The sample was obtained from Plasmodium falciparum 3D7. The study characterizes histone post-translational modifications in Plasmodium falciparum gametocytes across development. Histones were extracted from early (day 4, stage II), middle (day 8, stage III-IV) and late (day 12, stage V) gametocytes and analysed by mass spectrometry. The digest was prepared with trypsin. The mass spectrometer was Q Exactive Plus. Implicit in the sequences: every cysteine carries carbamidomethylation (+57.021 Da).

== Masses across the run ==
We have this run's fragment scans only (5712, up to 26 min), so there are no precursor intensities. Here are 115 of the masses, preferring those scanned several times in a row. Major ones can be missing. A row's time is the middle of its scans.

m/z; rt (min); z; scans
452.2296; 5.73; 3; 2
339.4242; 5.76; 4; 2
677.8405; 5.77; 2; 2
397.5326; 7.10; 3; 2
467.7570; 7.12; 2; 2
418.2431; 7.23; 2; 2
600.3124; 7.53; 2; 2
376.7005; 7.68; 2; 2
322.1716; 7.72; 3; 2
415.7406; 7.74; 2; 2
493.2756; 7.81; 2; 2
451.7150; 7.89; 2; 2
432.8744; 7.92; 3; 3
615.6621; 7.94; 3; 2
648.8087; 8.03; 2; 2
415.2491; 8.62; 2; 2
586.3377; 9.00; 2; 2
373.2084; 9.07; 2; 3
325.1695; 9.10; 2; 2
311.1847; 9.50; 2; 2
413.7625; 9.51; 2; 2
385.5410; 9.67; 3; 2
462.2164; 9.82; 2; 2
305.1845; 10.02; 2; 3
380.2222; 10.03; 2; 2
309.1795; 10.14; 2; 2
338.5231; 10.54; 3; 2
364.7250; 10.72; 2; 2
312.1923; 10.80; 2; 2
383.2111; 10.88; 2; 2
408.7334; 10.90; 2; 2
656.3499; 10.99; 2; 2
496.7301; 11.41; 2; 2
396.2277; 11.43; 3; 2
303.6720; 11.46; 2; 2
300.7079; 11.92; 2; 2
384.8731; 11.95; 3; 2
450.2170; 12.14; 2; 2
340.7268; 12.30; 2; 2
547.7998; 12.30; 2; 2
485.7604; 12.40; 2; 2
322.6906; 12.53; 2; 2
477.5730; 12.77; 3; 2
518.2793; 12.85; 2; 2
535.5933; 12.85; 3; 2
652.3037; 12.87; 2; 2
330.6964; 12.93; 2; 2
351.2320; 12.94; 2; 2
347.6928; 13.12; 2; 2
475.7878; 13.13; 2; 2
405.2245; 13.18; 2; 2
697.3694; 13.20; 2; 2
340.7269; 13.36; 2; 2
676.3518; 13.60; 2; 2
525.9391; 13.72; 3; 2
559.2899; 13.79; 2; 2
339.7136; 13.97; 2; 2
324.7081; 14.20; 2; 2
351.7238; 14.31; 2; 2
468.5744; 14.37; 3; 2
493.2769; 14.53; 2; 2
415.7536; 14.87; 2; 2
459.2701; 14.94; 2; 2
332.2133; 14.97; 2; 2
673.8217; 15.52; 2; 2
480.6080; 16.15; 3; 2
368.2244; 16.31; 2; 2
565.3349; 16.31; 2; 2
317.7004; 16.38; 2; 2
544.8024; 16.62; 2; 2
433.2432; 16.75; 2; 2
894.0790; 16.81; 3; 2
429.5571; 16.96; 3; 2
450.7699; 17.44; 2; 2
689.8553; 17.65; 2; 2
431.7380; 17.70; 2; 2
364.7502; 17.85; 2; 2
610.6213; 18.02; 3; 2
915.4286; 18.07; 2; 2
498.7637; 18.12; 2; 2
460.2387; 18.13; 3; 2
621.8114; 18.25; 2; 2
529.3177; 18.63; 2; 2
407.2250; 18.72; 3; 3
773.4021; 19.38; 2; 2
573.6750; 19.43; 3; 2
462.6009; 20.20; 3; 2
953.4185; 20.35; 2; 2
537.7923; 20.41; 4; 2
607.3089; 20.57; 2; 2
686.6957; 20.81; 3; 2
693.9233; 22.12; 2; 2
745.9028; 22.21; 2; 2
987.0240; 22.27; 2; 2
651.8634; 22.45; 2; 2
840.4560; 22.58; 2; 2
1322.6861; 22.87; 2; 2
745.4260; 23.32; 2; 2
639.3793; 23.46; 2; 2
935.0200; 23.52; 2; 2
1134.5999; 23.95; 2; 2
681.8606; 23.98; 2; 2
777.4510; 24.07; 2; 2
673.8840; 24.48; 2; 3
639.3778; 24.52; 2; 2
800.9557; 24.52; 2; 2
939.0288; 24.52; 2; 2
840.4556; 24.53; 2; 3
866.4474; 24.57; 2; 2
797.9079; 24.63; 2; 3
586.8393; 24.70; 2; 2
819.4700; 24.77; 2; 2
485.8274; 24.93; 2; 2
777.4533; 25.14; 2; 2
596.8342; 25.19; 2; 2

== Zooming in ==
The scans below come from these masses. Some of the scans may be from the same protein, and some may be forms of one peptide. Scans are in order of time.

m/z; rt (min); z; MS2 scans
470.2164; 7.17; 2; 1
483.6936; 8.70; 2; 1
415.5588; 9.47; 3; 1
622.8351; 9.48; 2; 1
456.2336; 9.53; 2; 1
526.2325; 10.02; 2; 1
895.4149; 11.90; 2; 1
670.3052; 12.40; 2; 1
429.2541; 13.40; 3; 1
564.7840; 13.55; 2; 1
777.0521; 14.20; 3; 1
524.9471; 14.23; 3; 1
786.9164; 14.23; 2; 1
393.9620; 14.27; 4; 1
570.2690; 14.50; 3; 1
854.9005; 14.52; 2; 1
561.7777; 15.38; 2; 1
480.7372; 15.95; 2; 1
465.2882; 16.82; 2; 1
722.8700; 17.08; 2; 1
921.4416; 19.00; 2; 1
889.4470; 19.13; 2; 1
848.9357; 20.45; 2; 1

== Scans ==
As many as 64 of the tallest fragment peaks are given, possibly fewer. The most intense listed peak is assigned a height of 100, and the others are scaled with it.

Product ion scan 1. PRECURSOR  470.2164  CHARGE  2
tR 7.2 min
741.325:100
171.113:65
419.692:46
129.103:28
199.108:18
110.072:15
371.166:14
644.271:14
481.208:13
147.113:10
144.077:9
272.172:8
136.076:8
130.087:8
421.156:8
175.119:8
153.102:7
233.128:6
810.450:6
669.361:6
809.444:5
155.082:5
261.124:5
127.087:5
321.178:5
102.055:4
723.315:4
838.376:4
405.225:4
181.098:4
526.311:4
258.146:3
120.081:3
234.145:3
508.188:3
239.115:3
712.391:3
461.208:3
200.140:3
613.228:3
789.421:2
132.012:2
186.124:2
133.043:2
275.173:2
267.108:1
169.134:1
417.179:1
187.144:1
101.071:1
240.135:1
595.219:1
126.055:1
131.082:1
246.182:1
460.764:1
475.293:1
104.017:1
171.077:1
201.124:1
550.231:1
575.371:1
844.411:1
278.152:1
Possible sequences: {"TPPYCSSK": "99%"}
Protein: Casein kinase II subunit beta (PF3D7_1103700, Q8IIW5)
Marked peaks: 129.103 = y1-H2O, 130.087 = y1-NH3, 133.043 = immonium C(cam), 136.076 = immonium Y, 147.113 = y1, 171.113 = a2, 181.098 = b2-H2O, 199.108 = b2, 233.128 = internal PY-CO, 234.145 = y2, 261.124 = internal PY, 278.152 = b3-H2O, 321.178 = y3, 371.166 = y6++, 419.692 = y7++, 421.156 = internal PYC, 461.208 = precursor-H2O++, 481.208 = y4, 508.188 = internal PYCS, 595.219 = internal PYCSS, 644.271 = y5, 723.315 = y6-H2O, 741.325 = y6, 838.376 = y7

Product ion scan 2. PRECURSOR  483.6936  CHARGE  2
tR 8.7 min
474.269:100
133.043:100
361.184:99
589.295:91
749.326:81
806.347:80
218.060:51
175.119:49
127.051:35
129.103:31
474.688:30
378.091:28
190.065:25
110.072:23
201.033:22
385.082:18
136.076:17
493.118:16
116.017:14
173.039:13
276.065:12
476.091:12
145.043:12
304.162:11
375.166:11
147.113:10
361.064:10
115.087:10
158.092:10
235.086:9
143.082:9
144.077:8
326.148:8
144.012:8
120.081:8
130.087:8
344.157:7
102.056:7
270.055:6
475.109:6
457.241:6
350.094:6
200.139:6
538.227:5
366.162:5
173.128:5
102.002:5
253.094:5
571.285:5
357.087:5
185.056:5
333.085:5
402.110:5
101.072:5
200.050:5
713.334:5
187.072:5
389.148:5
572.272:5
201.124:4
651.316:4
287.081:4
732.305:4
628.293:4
Possible sequences: {"CGCDLGER": "99%"}
Protein: Glideosome-associated protein 45 (GAP45, Q8I5I8)
Marked peaks: 102.056 = immonium E, 133.043 = a1, 158.092 = y1-NH3, 175.119 = y1, 187.072 = internal GE, 190.065 = a2, 200.050 = b2-H2O, 218.060 = b2, 276.065 = internal CD, 304.162 = y2, 333.085 = internal GCD, 344.157 = y3-NH3, 350.094 = a3, 361.184 = y3, 366.162 = y6-H2O++, 375.166 = y6++, 378.091 = b3, 389.148 = internal CDL, 457.241 = y4-NH3, 474.269 = y4, 474.688 = precursor-H2O++, 475.109 = b4-H2O, 493.118 = b4, 571.285 = y5-H2O, 572.272 = y5-NH3, 589.295 = y5, 732.305 = y6-NH3, 749.326 = y6, 806.347 = y7

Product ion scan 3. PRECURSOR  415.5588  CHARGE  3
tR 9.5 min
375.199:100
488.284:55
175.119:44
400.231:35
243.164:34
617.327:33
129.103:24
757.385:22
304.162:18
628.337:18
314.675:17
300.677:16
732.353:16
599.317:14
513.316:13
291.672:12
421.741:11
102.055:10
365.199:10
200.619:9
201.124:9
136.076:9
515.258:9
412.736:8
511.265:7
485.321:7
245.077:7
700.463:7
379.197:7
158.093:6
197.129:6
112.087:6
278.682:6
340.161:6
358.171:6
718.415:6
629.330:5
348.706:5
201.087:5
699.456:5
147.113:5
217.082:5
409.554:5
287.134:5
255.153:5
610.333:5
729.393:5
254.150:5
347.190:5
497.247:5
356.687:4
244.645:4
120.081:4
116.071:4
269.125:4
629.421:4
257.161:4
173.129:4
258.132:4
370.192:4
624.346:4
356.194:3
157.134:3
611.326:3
Possible sequences: {"RKDIDELAER": "99%"}
Protein: Glideosome-associated protein 45 (GAP45, Q8I5I8)
Marked peaks: 102.055 = immonium E, 112.087 = immonium R-NH3, 158.093 = y1-NH3, 175.119 = y1, 200.619 = b3++, 201.087 = internal AE, 217.082 = internal DE-CO, 244.645 = y4++, 245.077 = internal DE, 257.161 = b4++, 287.134 = y2-NH3, 304.162 = y2, 314.675 = b5++, 358.171 = y3-NH3, 370.192 = b6-H2O++, 375.199 = y3, 379.197 = b6++, 400.231 = b3, 409.554 = precursor-H2O+++, 485.321 = a4, 488.284 = y4, 513.316 = b4, 599.317 = y5-H2O, 610.333 = b5-H2O, 617.327 = y5, 628.337 = b5, 729.393 = a6, 732.353 = y6, 757.385 = b6

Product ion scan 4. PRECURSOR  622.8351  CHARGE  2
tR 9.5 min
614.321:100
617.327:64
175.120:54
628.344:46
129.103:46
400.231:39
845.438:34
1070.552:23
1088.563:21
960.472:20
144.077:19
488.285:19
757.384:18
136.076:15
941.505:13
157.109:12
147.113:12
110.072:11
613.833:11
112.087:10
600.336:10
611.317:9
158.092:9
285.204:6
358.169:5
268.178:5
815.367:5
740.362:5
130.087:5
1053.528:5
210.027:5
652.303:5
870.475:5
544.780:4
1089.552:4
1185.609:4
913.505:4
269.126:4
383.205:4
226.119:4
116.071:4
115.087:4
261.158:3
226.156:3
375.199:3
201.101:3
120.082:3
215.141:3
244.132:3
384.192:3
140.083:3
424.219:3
The same neutral mass as scan 3, at another charge and at about the same time. The peaks in common include that scan's b3, b5, b6, y1, y3, y4 and y5.
Possible sequences: {"RKDIDELAER": "99%"}
Protein: Glideosome-associated protein 45 (GAP45, Q8I5I8)
Marked peaks: 112.087 = immonium R-NH3, 157.109 = y1-H2O, 158.092 = y1-NH3, 175.120 = y1, 244.132 = internal KD, 268.178 = b2-NH3, 285.204 = b2, 375.199 = y3, 383.205 = b3-NH3, 400.231 = b3, 488.285 = y4, 544.780 = y9++, 611.317 = b5-NH3, 613.833 = precursor-H2O++, 614.321 = precursor-NH3++, 617.327 = y5, 628.344 = b5, 740.362 = b6-NH3, 757.384 = b6, 845.438 = y7, 870.475 = b7, 941.505 = b8, 960.472 = y8, 1053.528 = b9-NH3, 1070.552 = b9, 1088.563 = y9

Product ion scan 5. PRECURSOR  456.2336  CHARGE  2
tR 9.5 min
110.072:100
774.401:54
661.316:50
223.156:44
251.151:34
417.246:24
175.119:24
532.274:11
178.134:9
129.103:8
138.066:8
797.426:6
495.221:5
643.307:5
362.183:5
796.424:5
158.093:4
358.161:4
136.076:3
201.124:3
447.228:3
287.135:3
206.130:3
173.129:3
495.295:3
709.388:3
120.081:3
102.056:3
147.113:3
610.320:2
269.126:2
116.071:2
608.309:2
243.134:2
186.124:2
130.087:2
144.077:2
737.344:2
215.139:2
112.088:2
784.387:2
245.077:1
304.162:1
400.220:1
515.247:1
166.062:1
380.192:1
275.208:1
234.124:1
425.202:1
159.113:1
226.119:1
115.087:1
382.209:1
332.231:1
Possible sequences: {"HLEDLER": "99%"}
Protein: Glideosome-associated protein 45 (GAP45, Q8I5I8)
Marked peaks: 102.056 = immonium E, 110.072 = immonium H, 112.088 = immonium R-NH3, 158.093 = y1-NH3, 175.119 = y1, 215.139 = internal LE-CO, 223.156 = a2, 243.134 = internal LE, 245.077 = internal ED, 251.151 = b2, 287.135 = y2-NH3, 304.162 = y2, 358.161 = internal LED, 362.183 = b3-H2O, 380.192 = b3, 400.220 = y3-NH3, 417.246 = y3, 447.228 = precursor-H2O++, 495.221 = b4, 515.247 = y4-NH3, 532.274 = y4, 608.309 = b5, 643.307 = y5-H2O, 661.316 = y5, 737.344 = b6, 774.401 = y6

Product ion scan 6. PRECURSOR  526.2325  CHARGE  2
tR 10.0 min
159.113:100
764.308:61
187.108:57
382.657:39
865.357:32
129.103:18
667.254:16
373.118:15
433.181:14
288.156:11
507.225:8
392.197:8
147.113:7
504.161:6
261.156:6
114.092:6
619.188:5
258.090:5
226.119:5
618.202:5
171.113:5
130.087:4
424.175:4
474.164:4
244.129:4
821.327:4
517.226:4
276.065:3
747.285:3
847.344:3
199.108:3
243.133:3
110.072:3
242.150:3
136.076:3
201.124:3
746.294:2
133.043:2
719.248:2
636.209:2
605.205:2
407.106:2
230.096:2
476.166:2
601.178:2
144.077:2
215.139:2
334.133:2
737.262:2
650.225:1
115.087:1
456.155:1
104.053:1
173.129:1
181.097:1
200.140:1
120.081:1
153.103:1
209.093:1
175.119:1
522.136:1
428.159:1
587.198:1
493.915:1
Possible sequences: {"SVTPCDMNK": "99%"}
Protein: Glideosome-associated protein 45 (GAP45, Q8I5I8)
Marked peaks: 104.053 = immonium M, 129.103 = y1-H2O, 130.087 = y1-NH3, 133.043 = immonium C(cam), 147.113 = y1, 159.113 = a2, 171.113 = internal TP-CO, 173.129 = internal VT-CO, 181.097 = internal TP-H2O, 187.108 = b2, 199.108 = internal TP, 201.124 = internal VT, 230.096 = internal PC-CO, 244.129 = y2-NH3, 258.090 = internal PC, 261.156 = y2, 276.065 = internal CD, 288.156 = b3, 334.133 = y5++, 373.118 = internal PCD, 382.657 = y6++, 392.197 = y3, 407.106 = internal CDM, 424.175 = y7-H2O++, 433.181 = y7++, 474.164 = internal TPCD, 504.161 = internal PCDM, 507.225 = y4, 517.226 = precursor-H2O++, 618.202 = internal PCDMN, 650.225 = y5-NH3, 667.254 = y5, 746.294 = y6-H2O, 747.285 = y6-NH3, 764.308 = y6, 847.344 = y7-H2O, 865.357 = y7

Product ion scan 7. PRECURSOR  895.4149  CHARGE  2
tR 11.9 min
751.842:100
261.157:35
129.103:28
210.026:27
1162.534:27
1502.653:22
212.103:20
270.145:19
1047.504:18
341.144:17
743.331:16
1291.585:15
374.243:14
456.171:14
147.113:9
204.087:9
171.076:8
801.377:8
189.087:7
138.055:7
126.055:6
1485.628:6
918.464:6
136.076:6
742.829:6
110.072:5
Possible sequences: {"TSVPNEDENNTNTINK": "99%"}
Protein: Uncharacterized protein (PF3D7_0515600, Q8I3V2)
Marked peaks: 129.103 = y1-H2O, 147.113 = y1, 171.076 = b2-H2O, 189.087 = b2, 212.103 = internal PN, 261.157 = y2, 270.145 = b3-H2O, 341.144 = internal PNE, 374.243 = y3, 456.171 = internal PNED, 742.829 = y13-H2O++, 743.331 = b7, 751.842 = y13++, 801.377 = y14++, 918.464 = y8, 1047.504 = y9, 1162.534 = y10, 1291.585 = y11, 1485.628 = y13-NH3, 1502.653 = y13

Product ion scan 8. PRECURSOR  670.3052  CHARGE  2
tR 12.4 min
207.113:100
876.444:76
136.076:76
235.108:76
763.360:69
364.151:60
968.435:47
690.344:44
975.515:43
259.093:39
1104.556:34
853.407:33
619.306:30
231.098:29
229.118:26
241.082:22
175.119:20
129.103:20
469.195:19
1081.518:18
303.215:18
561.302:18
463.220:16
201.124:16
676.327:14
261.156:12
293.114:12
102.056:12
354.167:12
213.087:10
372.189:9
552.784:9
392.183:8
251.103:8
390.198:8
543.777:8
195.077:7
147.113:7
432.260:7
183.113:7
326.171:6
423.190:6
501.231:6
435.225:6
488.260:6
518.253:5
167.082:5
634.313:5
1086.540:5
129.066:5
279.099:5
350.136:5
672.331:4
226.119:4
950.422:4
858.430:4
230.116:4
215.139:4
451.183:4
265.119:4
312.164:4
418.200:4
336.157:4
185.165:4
Possible sequences: {"EEIDYATQENK": "99%"}
Protein: Glideosome-associated protein 45 (GAP45, Q8I5I8)
Marked peaks: 102.056 = a1, 129.103 = y1-H2O, 136.076 = immonium Y, 147.113 = y1, 231.098 = a2, 241.082 = b2-H2O, 259.093 = b2, 261.156 = y2, 336.157 = internal YAT, 350.136 = internal DYA, 354.167 = b3-H2O, 372.189 = y3-H2O, 390.198 = y3, 392.183 = internal IDY, 418.200 = y7-H2O++, 451.183 = internal DYAT, 469.195 = b4-H2O, 501.231 = y4-NH3, 518.253 = y4, 619.306 = y5, 672.331 = y6-H2O, 690.344 = y6, 853.407 = y7, 968.435 = y8, 1081.518 = y9
Looks chimeric with: AYEVLSDEEKR/2 at m/z 669.83, with 175.119 = y1, 235.108 = b2, 303.215 = y2, 364.151 = b3, 432.260 = y3, 463.220 = b4, 561.302 = y4, 676.327 = y5, 763.360 = y6, 876.444 = y7, 975.515 = y8, 1104.556 = y9

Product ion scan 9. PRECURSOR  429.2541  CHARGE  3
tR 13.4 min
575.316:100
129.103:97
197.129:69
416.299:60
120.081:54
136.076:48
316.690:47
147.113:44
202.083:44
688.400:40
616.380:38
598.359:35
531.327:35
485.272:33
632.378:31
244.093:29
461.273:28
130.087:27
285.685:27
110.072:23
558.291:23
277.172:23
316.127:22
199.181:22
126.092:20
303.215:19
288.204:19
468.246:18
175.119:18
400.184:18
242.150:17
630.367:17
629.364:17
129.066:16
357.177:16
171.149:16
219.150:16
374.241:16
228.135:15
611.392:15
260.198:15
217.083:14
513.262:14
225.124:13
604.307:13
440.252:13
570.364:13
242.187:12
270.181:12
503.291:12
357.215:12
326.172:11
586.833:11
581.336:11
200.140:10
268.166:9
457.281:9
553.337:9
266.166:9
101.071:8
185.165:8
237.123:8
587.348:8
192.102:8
Possible sequences: {"IKDQILNSNIK": "99%"}
Protein: Uncharacterized protein (PF3D7_0515600, Q8I3V2)
Marked peaks: 101.071 = immonium Q, 129.103 = y1-H2O, 130.087 = y1-NH3, 147.113 = y1, 242.187 = b2, 260.198 = y2, 316.127 = internal NSN, 357.177 = internal DQI, 357.215 = b3, 374.241 = y3, 457.281 = a4, 461.273 = y4, 468.246 = b4-NH3, 485.272 = b4, 558.291 = y5-NH3, 570.364 = a5, 575.316 = y5, 581.336 = b5-NH3, 586.833 = y10++, 598.359 = b5, 688.400 = y6

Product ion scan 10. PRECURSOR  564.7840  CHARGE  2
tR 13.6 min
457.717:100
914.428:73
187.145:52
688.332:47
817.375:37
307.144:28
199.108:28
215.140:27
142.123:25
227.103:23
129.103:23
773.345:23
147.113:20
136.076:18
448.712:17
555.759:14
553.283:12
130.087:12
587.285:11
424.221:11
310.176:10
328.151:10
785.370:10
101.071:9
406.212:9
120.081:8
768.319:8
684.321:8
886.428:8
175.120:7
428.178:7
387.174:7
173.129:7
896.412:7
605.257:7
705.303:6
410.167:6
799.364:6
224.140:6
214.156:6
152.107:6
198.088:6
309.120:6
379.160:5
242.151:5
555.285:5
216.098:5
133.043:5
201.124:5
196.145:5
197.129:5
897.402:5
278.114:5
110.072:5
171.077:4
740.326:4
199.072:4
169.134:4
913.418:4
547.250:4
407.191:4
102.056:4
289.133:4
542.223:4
Possible sequences: {"ITPETYNYK": "99%"}
Protein: Uncharacterized protein (PF3D7_0515600, Q8I3V2)
Marked peaks: 102.056 = immonium E, 129.103 = y1-H2O, 130.087 = y1-NH3, 136.076 = immonium Y, 147.113 = y1, 187.145 = a2, 197.129 = b2-H2O, 199.108 = internal TP, 215.140 = b2, 227.103 = internal PE, 278.114 = internal YN, 310.176 = y2, 328.151 = internal TPE, 379.160 = internal TYN, 406.212 = y3-H2O, 407.191 = y3-NH3, 424.221 = y3, 448.712 = y7-H2O++, 457.717 = y7++, 542.223 = internal TYNY, 587.285 = y4, 605.257 = internal PETYN, 688.332 = y5, 768.319 = internal PETYNY, 799.364 = y6-H2O, 817.375 = y6, 896.412 = y7-H2O, 897.402 = y7-NH3, 914.428 = y7

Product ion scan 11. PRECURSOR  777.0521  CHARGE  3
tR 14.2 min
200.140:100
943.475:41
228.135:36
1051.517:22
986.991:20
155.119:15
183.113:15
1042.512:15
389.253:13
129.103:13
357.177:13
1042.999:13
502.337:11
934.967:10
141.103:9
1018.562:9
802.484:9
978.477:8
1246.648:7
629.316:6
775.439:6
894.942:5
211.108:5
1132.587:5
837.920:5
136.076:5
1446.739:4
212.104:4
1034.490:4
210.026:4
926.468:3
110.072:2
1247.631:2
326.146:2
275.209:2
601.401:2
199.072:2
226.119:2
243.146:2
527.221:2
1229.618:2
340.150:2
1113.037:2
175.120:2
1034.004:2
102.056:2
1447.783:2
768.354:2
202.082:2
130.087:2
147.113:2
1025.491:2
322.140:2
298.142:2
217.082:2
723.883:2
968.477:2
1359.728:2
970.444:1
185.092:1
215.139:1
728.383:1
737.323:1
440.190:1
Possible sequences: {"NIESPNNNSLNNSESNVINKK": "99%"}
Protein: Uncharacterized protein (PF3D7_0515600, Q8I3V2)
Marked peaks: 102.056 = immonium E, 129.103 = y1-H2O, 130.087 = y1-NH3, 147.113 = y1, 185.092 = internal SP, 199.072 = internal ES-H2O, 200.140 = a2, 202.082 = internal NS, 211.108 = b2-NH3, 212.104 = internal PN, 217.082 = internal ES, 228.135 = b2, 243.146 = internal NK, 275.209 = y2, 326.146 = internal PNN, 340.150 = b3-NH3, 357.177 = b3, 389.253 = y3, 440.190 = internal PNNN, 502.337 = y4, 527.221 = internal PNNNS, 601.401 = y5, 723.883 = y13++, 802.484 = y7, 837.920 = y15++, 894.942 = y16++, 934.967 = y17-NH3++, 943.475 = y17++, 978.477 = y18-NH3++, 986.991 = y18++, 1018.562 = y9, 1042.512 = y19-H2O++, 1042.999 = y19-NH3++, 1051.517 = y19++, 1132.587 = y10, 1229.618 = y11-NH3, 1246.648 = y11, 1359.728 = y12, 1446.739 = y13

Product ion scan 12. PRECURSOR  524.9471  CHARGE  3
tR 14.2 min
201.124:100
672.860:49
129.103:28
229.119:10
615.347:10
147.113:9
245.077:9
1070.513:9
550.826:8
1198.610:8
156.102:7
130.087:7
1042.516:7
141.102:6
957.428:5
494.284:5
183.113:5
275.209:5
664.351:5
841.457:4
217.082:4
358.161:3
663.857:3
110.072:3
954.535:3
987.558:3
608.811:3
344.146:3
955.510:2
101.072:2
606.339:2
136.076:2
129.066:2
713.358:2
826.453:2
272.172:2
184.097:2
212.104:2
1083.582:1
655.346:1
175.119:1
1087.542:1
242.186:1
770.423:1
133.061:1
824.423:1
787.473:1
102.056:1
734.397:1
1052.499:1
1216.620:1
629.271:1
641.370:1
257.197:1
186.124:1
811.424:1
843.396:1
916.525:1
Possible sequences: {"DIDELAERENLKK": "99%"}
Protein: Glideosome-associated protein 45 (GAP45, Q8I5I8)
Marked peaks: 102.056 = immonium E, 129.103 = y1-H2O, 130.087 = y1-NH3, 147.113 = y1, 201.124 = a2, 217.082 = internal DE-CO, 229.119 = b2, 242.186 = internal LK, 245.077 = internal DE, 257.197 = y2-H2O, 275.209 = y2, 344.146 = b3, 358.161 = internal IDE, 494.284 = y8++, 550.826 = y9++, 606.339 = y10-H2O++, 615.347 = y10++, 663.857 = y11-H2O++, 664.351 = y11-NH3++, 672.860 = y11++, 787.473 = y6, 916.525 = y7, 987.558 = y8

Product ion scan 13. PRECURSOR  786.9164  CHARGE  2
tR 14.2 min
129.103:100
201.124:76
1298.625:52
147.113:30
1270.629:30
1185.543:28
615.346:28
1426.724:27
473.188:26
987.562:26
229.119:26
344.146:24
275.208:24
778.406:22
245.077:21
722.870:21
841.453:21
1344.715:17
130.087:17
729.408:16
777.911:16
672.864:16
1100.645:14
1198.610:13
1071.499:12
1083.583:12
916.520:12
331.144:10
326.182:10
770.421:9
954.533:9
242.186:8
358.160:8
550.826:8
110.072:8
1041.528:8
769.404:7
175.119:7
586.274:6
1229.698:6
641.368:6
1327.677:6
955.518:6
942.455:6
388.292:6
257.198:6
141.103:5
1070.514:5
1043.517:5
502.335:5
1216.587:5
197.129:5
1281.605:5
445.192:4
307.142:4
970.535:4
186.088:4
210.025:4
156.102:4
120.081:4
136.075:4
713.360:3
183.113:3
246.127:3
The same neutral mass as scan 12, in a different charge state and at about the same time. Recurring here: scan 12's b3, y1, y2, y7, y8, y9++, y10++ and y11++.
Possible sequences: {"DIDELAERENLKK": "99%"}
Protein: Glideosome-associated protein 45 (GAP45, Q8I5I8)
Marked peaks: 129.103 = y1-H2O, 130.087 = y1-NH3, 147.113 = y1, 201.124 = a2, 229.119 = b2, 242.186 = internal LK, 245.077 = internal DE, 257.198 = y2-H2O, 275.208 = y2, 344.146 = b3, 358.160 = internal IDE, 388.292 = y3, 445.192 = a4, 473.188 = b4, 502.335 = y4, 550.826 = y9++, 586.274 = b5, 615.346 = y10++, 672.864 = y11++, 729.408 = y12++, 777.911 = precursor-H2O++, 778.406 = precursor-NH3++, 916.520 = y7, 942.455 = b8, 970.535 = y8-NH3, 987.562 = y8, 1071.499 = b9, 1100.645 = y9, 1185.543 = b10, 1229.698 = y10, 1270.629 = a11, 1281.605 = b11-NH3, 1298.625 = b11, 1327.677 = y11-NH3, 1344.715 = y11, 1426.724 = b12

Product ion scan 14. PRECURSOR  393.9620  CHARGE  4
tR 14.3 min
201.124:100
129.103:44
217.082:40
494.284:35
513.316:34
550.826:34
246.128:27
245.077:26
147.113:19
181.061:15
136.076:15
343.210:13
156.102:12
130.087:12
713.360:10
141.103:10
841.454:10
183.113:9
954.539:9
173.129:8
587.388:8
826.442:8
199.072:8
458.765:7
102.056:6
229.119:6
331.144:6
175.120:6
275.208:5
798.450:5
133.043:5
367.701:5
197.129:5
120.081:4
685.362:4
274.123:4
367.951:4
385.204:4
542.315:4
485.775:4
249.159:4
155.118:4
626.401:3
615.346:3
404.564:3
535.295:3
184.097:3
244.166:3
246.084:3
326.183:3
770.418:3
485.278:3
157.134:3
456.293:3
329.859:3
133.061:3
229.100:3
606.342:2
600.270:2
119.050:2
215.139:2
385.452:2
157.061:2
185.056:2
The same neutral mass as scan 12, in a different charge state and at about the same time. Shared peaks include that scan's b2, y1, y2, y8++, y9++ and y10++.
Possible sequences: {"DIDELAERENLKK": "99%"}
Protein: Glideosome-associated protein 45 (GAP45, Q8I5I8)
Marked peaks: 102.056 = immonium E, 129.103 = y1-H2O, 130.087 = y1-NH3, 147.113 = y1, 201.124 = a2, 229.119 = b2, 275.208 = y2, 329.859 = y8+++, 458.765 = y7++, 485.278 = y8-H2O++, 485.775 = y8-NH3++, 494.284 = y8++, 542.315 = y9-NH3++, 550.826 = y9++, 606.342 = y10-H2O++, 615.346 = y10++

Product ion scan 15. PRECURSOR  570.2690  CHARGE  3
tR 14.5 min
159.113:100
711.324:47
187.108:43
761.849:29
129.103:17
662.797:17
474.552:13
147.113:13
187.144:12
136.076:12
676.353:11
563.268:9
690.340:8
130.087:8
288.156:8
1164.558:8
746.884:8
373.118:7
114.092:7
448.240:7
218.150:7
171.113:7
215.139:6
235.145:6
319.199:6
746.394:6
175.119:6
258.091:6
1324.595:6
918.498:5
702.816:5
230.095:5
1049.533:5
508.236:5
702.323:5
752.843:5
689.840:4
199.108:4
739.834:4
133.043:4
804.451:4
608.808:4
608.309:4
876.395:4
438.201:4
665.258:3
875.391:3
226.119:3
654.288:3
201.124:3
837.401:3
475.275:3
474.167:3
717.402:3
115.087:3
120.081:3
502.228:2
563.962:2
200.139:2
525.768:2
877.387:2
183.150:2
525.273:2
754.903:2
Compared with scan 6, this peptide measures about 657.33 Da heavier. Recurring here: scan 6's b2, b3 and y1. Shifted by that mass, divided by the ion's charge: that scan's y2 to 918.498 (y8 here), y3 to 1049.533 (y9 here), y4 to 1164.558 (y10 here), y5 to 1324.595 (y11 here), y5++ to 662.797 (y11++ here).
Possible sequences: {"SVTPCDMNKLDETAK": "99%"}
Protein: Glideosome-associated protein 45 (GAP45, Q8I5I8)
Marked peaks: 129.103 = y1-H2O, 130.087 = y1-NH3, 133.043 = immonium C(cam), 147.113 = y1, 159.113 = a2, 171.113 = internal TP-CO, 187.108 = b2, 199.108 = internal TP, 200.139 = y2-H2O, 201.124 = y2-NH3, 218.150 = y2, 230.095 = internal PC-CO, 258.091 = internal PC, 288.156 = b3, 319.199 = y3, 373.118 = internal PCD, 448.240 = y4, 474.167 = internal TPCD, 474.552 = y12+++, 508.236 = y13+++, 525.273 = y9++, 563.268 = y5, 654.288 = y11-NH3++, 662.797 = y11++, 676.353 = y6, 702.323 = y12-H2O++, 702.816 = y12-NH3++, 711.324 = y12++, 752.843 = y13-H2O++, 761.849 = y13++, 804.451 = y7, 918.498 = y8, 1049.533 = y9, 1164.558 = y10, 1324.595 = y11

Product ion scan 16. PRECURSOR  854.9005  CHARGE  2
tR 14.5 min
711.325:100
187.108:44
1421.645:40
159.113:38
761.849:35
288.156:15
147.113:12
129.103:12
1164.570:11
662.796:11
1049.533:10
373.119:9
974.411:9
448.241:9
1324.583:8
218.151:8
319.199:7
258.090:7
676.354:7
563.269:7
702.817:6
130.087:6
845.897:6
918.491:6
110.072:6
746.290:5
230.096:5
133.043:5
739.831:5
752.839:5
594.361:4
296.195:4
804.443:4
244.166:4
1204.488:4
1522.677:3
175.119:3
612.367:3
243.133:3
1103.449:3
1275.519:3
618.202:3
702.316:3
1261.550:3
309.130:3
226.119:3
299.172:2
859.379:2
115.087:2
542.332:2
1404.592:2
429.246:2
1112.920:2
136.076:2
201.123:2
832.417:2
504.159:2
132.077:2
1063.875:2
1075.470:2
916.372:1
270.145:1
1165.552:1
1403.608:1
The same neutral mass as scan 15, at another charge and at about the same time. Recurring here: scan 15's y6, y7, y8, y9, y11, y11++, y12++ and y13++.
Possible sequences: {"SVTPCDMNKLDETAK": "99%"}
Protein: Glideosome-associated protein 45 (GAP45, Q8I5I8)
Marked peaks: 129.103 = y1-H2O, 130.087 = y1-NH3, 133.043 = immonium C(cam), 147.113 = y1, 159.113 = a2, 187.108 = b2, 201.123 = y2-NH3, 218.151 = y2, 230.096 = internal PC-CO, 258.090 = internal PC, 270.145 = b3-H2O, 288.156 = b3, 319.199 = y3, 373.119 = internal PCD, 448.241 = y4, 504.159 = internal PCDM, 563.269 = y5, 618.202 = internal PCDMN, 662.796 = y11++, 676.354 = y6, 702.316 = y12-H2O++, 702.817 = y12-NH3++, 711.325 = y12++, 752.839 = y13-H2O++, 761.849 = y13++, 804.443 = y7, 845.897 = precursor-H2O++, 918.491 = y8, 1049.533 = y9, 1261.550 = b11, 1324.583 = y11, 1421.645 = y12, 1522.677 = y13

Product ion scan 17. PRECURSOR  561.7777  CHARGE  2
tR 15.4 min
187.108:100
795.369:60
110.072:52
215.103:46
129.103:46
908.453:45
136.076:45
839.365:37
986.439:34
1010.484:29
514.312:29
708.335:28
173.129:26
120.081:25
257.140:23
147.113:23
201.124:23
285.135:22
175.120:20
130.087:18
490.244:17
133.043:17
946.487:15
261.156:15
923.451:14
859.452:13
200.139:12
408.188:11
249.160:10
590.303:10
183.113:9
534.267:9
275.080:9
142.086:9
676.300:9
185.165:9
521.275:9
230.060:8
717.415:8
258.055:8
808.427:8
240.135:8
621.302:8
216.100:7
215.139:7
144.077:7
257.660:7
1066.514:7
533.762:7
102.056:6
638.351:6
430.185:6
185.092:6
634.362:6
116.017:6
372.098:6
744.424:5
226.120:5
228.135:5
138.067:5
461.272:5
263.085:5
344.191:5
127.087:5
Possible sequences: {"DVLSSCSLNK": "99%"}
Protein: Uncharacterized protein (PF3D7_0515600, Q8I3V2)
Marked peaks: 129.103 = y1-H2O, 130.087 = y1-NH3, 133.043 = immonium C(cam), 147.113 = y1, 187.108 = a2, 215.103 = b2, 261.156 = y2, 461.272 = y4, 621.302 = y5, 708.335 = y6, 795.369 = y7, 908.453 = y8

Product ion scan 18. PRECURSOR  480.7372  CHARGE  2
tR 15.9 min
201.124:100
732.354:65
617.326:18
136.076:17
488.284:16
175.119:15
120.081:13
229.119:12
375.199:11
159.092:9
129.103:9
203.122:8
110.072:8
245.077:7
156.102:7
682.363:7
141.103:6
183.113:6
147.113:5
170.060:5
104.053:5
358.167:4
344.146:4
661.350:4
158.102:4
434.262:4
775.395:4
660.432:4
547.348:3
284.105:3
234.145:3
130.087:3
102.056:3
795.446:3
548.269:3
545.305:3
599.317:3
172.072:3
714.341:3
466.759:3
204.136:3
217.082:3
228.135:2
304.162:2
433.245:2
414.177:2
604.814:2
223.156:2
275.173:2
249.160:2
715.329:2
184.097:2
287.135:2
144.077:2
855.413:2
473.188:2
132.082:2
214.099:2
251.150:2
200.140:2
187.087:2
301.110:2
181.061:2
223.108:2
Relative to scan 3, the neutral mass is about 284.19 Da lighter. Recurring here: scan 3's y1, y2, y3, y4, y5 and y6. Shifted by that mass: that scan's b4 to 229.119 (b2 here), b5 to 344.146 (b3 here), b6 to 473.188 (b4 here).
Possible sequences: {"DIDELAER": "99%"}
Protein: Glideosome-associated protein 45 (GAP45, Q8I5I8)
Marked peaks: 102.056 = immonium E, 175.119 = y1, 201.124 = a2, 217.082 = internal DE-CO, 229.119 = b2, 245.077 = internal DE, 287.135 = y2-NH3, 304.162 = y2, 344.146 = b3, 375.199 = y3, 473.188 = b4, 488.284 = y4, 599.317 = y5-H2O, 617.326 = y5, 714.341 = y6-H2O, 715.329 = y6-NH3, 732.354 = y6

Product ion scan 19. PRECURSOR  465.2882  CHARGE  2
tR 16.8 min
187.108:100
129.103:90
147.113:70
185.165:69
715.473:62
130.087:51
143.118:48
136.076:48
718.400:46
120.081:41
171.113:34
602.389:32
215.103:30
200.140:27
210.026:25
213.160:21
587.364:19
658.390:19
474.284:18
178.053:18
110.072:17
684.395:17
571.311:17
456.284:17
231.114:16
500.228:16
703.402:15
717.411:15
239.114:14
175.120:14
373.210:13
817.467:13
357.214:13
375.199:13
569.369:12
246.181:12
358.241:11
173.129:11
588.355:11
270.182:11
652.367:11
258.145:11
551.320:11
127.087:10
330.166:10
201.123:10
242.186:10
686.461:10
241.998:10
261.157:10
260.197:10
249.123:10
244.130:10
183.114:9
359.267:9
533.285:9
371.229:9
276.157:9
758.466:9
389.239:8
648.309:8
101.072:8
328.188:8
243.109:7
Possible sequences: {"DVLKDIVK": "99%"}
Protein: V-type proton ATPase subunit D, putative (PF3D7_1341900, Q8IDS0)
Marked peaks: 129.103 = y1-H2O, 130.087 = y1-NH3, 147.113 = y1, 187.108 = a2, 215.103 = b2, 246.181 = y2, 328.188 = b3, 357.214 = internal LKD, 358.241 = y6++, 359.267 = y3, 456.284 = b4, 571.311 = b5, 602.389 = y5, 684.395 = b6, 715.473 = y6

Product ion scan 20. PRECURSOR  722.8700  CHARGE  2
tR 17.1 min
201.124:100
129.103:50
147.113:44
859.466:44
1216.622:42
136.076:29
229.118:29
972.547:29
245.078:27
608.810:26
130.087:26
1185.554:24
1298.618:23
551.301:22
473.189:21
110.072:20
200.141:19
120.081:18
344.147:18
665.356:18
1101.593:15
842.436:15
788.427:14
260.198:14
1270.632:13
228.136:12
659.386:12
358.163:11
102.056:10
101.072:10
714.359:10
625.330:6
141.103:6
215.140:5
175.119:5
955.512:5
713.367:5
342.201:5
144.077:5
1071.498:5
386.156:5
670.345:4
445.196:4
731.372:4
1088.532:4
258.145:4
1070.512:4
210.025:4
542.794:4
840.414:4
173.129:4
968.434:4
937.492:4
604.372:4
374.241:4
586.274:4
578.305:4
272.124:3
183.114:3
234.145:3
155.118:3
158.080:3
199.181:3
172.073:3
Relative to scan 13, this peptide measures about 128.09 Da lighter. The peaks in common include scan 13's b2, b3, b4, b5, b9, b11 and y1. Moved by the same mass: scan 13's y3 to 260.198 (y2 here), y4 to 374.241 (y3 here), y7 to 788.427 (y6 here), y8 to 859.466 (y7 here), y9 to 972.547 (y8 here).
Possible sequences: {"DIDELAERENLK": "99%"}
Protein: Glideosome-associated protein 45 (GAP45, Q8I5I8)
Marked peaks: 102.056 = immonium E, 129.103 = y1-H2O, 130.087 = y1-NH3, 147.113 = y1, 200.141 = internal NL-CO, 201.124 = a2, 228.136 = internal NL, 229.118 = b2, 245.078 = internal DE, 260.198 = y2, 344.147 = b3, 358.163 = internal IDE, 374.241 = y3, 445.196 = a4, 473.189 = b4, 551.301 = y9++, 586.274 = b5, 608.810 = y10++, 659.386 = y5, 665.356 = y11++, 714.359 = precursor-NH3++, 788.427 = y6, 842.436 = y7-NH3, 859.466 = y7, 972.547 = y8, 1071.498 = b9, 1101.593 = y9, 1216.622 = y10, 1270.632 = a11, 1298.618 = b11

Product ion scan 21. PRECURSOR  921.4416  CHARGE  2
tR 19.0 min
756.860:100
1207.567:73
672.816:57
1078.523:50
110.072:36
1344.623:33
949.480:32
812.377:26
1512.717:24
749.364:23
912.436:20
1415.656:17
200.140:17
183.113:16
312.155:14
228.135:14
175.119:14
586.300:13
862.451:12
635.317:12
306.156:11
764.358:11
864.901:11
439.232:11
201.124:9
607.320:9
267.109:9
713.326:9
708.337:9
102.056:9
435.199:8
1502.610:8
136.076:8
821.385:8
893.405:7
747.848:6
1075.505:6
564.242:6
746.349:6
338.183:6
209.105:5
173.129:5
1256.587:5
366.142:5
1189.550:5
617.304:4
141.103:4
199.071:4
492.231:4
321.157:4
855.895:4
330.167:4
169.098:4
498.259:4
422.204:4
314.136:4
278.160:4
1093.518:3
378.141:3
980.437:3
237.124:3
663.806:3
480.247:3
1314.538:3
Possible sequences: {"LSEPAHEESIYFTYR": "99%"}
Protein: Glideosome-associated protein 45 (GAP45, Q8I5I8)
Marked peaks: 102.056 = immonium E, 110.072 = immonium H, 136.076 = immonium Y, 141.103 = internal PA-CO, 169.098 = internal PA, 173.129 = a2, 175.119 = y1, 183.113 = b2-H2O, 201.124 = b2, 209.105 = internal AH, 267.109 = internal HE, 306.156 = internal PAH, 312.155 = b3-H2O, 314.136 = internal SEP, 321.157 = y2-NH3, 330.167 = b3, 338.183 = y2, 422.204 = y3-NH3, 435.199 = internal EPAH, 439.232 = y3, 480.247 = b5-H2O, 498.259 = b5, 564.242 = internal PAHEE, 586.300 = y4, 607.320 = a6, 617.304 = b6-H2O, 635.317 = b6, 663.806 = y10-H2O++, 672.816 = y10++, 708.337 = y11++, 746.349 = b7-H2O, 749.364 = y5, 756.860 = y12++, 764.358 = b7, 812.377 = y13-H2O++, 821.385 = y13++, 855.895 = y14-H2O++, 862.451 = y6, 864.901 = y14++, 893.405 = b8, 912.436 = precursor-H2O++, 949.480 = y7, 980.437 = b9, 1075.505 = b10-H2O, 1078.523 = y8, 1093.518 = b10, 1189.550 = y9-H2O, 1207.567 = y9, 1256.587 = b11, 1344.623 = y10, 1415.656 = y11, 1512.717 = y12

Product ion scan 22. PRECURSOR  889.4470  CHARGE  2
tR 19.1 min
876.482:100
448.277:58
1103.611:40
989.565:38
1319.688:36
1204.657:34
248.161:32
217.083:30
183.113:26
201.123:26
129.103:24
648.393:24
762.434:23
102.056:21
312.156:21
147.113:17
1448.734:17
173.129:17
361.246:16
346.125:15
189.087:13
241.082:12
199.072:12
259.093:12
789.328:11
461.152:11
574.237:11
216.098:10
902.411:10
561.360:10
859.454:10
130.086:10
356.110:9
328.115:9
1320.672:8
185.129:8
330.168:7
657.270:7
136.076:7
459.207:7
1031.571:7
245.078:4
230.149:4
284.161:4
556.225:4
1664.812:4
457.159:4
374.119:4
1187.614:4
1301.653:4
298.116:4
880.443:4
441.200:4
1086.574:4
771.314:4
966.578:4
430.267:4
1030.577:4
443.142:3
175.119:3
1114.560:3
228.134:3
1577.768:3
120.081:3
Possible sequences: {"LSEEDTNINNSISLTK": "99%"}
Protein: Uncharacterized protein (PF3D7_0515600, Q8I3V2)
Marked peaks: 102.056 = immonium E, 129.103 = y1-H2O, 130.086 = y1-NH3, 147.113 = y1, 173.129 = a2, 183.113 = b2-H2O, 189.087 = internal SE-CO, 199.072 = internal SE-H2O, 201.123 = b2, 216.098 = internal TN, 217.083 = internal SE, 228.134 = internal NI, 230.149 = y2-H2O, 241.082 = internal EE-H2O, 245.078 = internal ED, 248.161 = y2, 259.093 = internal EE, 312.156 = b3-H2O, 328.115 = internal SEE-H2O, 330.168 = b3, 346.125 = internal SEE, 356.110 = internal EED-H2O, 361.246 = y3, 374.119 = internal EED, 430.267 = y4-H2O, 441.200 = b4-H2O, 448.277 = y4, 459.207 = b4, 461.152 = internal SEED, 556.225 = b5-H2O, 561.360 = y5, 574.237 = b5, 648.393 = y6, 657.270 = b6-H2O, 762.434 = y7, 771.314 = b7-H2O, 789.328 = b7, 859.454 = y8-NH3, 876.482 = y8, 880.443 = precursor-H2O++, 902.411 = b8, 989.565 = y9, 1086.574 = y10-NH3, 1103.611 = y10, 1204.657 = y11, 1319.688 = y12, 1448.734 = y13, 1577.768 = y14, 1664.812 = y15

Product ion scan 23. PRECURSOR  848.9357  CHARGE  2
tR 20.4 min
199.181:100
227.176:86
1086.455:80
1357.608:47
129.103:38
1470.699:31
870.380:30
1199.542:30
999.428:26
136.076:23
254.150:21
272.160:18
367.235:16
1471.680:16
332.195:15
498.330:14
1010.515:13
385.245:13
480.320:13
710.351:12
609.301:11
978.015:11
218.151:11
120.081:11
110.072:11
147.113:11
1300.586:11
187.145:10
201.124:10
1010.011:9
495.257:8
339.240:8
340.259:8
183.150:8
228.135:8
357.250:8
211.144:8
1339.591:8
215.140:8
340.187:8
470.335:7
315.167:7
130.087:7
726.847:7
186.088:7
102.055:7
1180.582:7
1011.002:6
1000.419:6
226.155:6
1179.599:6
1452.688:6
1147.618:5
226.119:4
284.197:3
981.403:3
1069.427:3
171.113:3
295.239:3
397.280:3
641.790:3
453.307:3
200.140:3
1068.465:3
Possible sequences: {"IILGTLSECTNYNAK": "99%"}
Protein: Uncharacterized protein (PF3D7_0515600, Q8I3V2)
Marked peaks: 102.055 = immonium E, 129.103 = y1-H2O, 130.087 = y1-NH3, 136.076 = immonium Y, 147.113 = y1, 171.113 = internal LG, 186.088 = internal NA, 187.145 = internal TL-CO, 199.181 = a2, 200.140 = y2-H2O, 201.124 = y2-NH3, 215.140 = internal TL, 218.151 = y2, 227.176 = b2, 254.150 = internal LGT-H2O, 272.160 = internal LGT, 284.197 = internal ILG, 315.167 = y3-NH3, 332.195 = y3, 340.259 = b3, 385.245 = internal ILGT, 397.280 = b4, 470.335 = a5, 480.320 = b5-H2O, 495.257 = y4, 498.330 = b5, 609.301 = y5, 641.790 = y11-H2O++, 710.351 = y6, 726.847 = y13-H2O++, 870.380 = y7, 981.403 = y8-H2O, 999.428 = y8, 1069.427 = y9-NH3, 1086.455 = y9, 1199.542 = y10, 1300.586 = y11, 1339.591 = y12-H2O, 1357.608 = y12, 1452.688 = y13-H2O, 1470.699 = y13

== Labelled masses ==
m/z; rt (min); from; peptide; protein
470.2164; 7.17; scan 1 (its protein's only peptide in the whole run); TPPYCSSK; Casein kinase II subunit beta (Q8IIW5) (rests on one peptide)
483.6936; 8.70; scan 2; CGCDLGER; GAP45
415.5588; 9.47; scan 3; RKDIDELAER; GAP45
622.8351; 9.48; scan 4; RKDIDELAER; GAP45
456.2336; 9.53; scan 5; HLEDLER; GAP45
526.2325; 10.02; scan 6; SVTPCDMNK; GAP45
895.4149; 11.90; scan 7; TSVPNEDENNTNTINK; Uncharacterized protein (Q8I3V2)
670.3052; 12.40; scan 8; EEIDYATQENK; GAP45
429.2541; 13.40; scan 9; IKDQILNSNIK; Uncharacterized protein (Q8I3V2)
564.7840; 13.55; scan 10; ITPETYNYK; Uncharacterized protein (Q8I3V2)
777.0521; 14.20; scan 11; NIESPNNNSLNNSESNVINKK; Uncharacterized protein (Q8I3V2)
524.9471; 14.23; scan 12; DIDELAERENLKK; GAP45
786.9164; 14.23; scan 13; DIDELAERENLKK; GAP45
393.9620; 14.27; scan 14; DIDELAERENLKK; GAP45
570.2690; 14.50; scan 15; SVTPCDMNKLDETAK; GAP45
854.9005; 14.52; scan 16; SVTPCDMNKLDETAK; GAP45
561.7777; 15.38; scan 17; DVLSSCSLNK; Uncharacterized protein (Q8I3V2)
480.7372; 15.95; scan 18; DIDELAER; GAP45
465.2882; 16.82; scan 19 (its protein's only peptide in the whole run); DVLKDIVK; V-type proton ATPase subunit D, putative (Q8IDS0) (rests on one peptide)
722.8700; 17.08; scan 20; DIDELAERENLK; GAP45
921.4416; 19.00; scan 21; LSEPAHEESIYFTYR; GAP45
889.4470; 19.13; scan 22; LSEEDTNINNSISLTK; Uncharacterized protein (Q8I3V2)
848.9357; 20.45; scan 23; IILGTLSECTNYNAK; Uncharacterized protein (Q8I3V2)

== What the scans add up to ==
- Scans 2, 3, 4, 5, 6, 8, 12, 13, 14, 15, 16, 18, 20 and 21: 10 peptides of Glideosome-associated protein 45 (GAP45, Q8I5I8). These scans cover residues 15-29, 78-88, 94-100, 141-170 and 176-183 of its 204 residues.
- Scans 7, 9, 10, 11, 17, 22 and 23: 7 peptides of Uncharacterized protein (PF3D7_0515600, Q8I3V2). These scans cover residues 25-40, 43-63, 391-421, 471-479, 637-646 and 694-704 of its 1250 residues.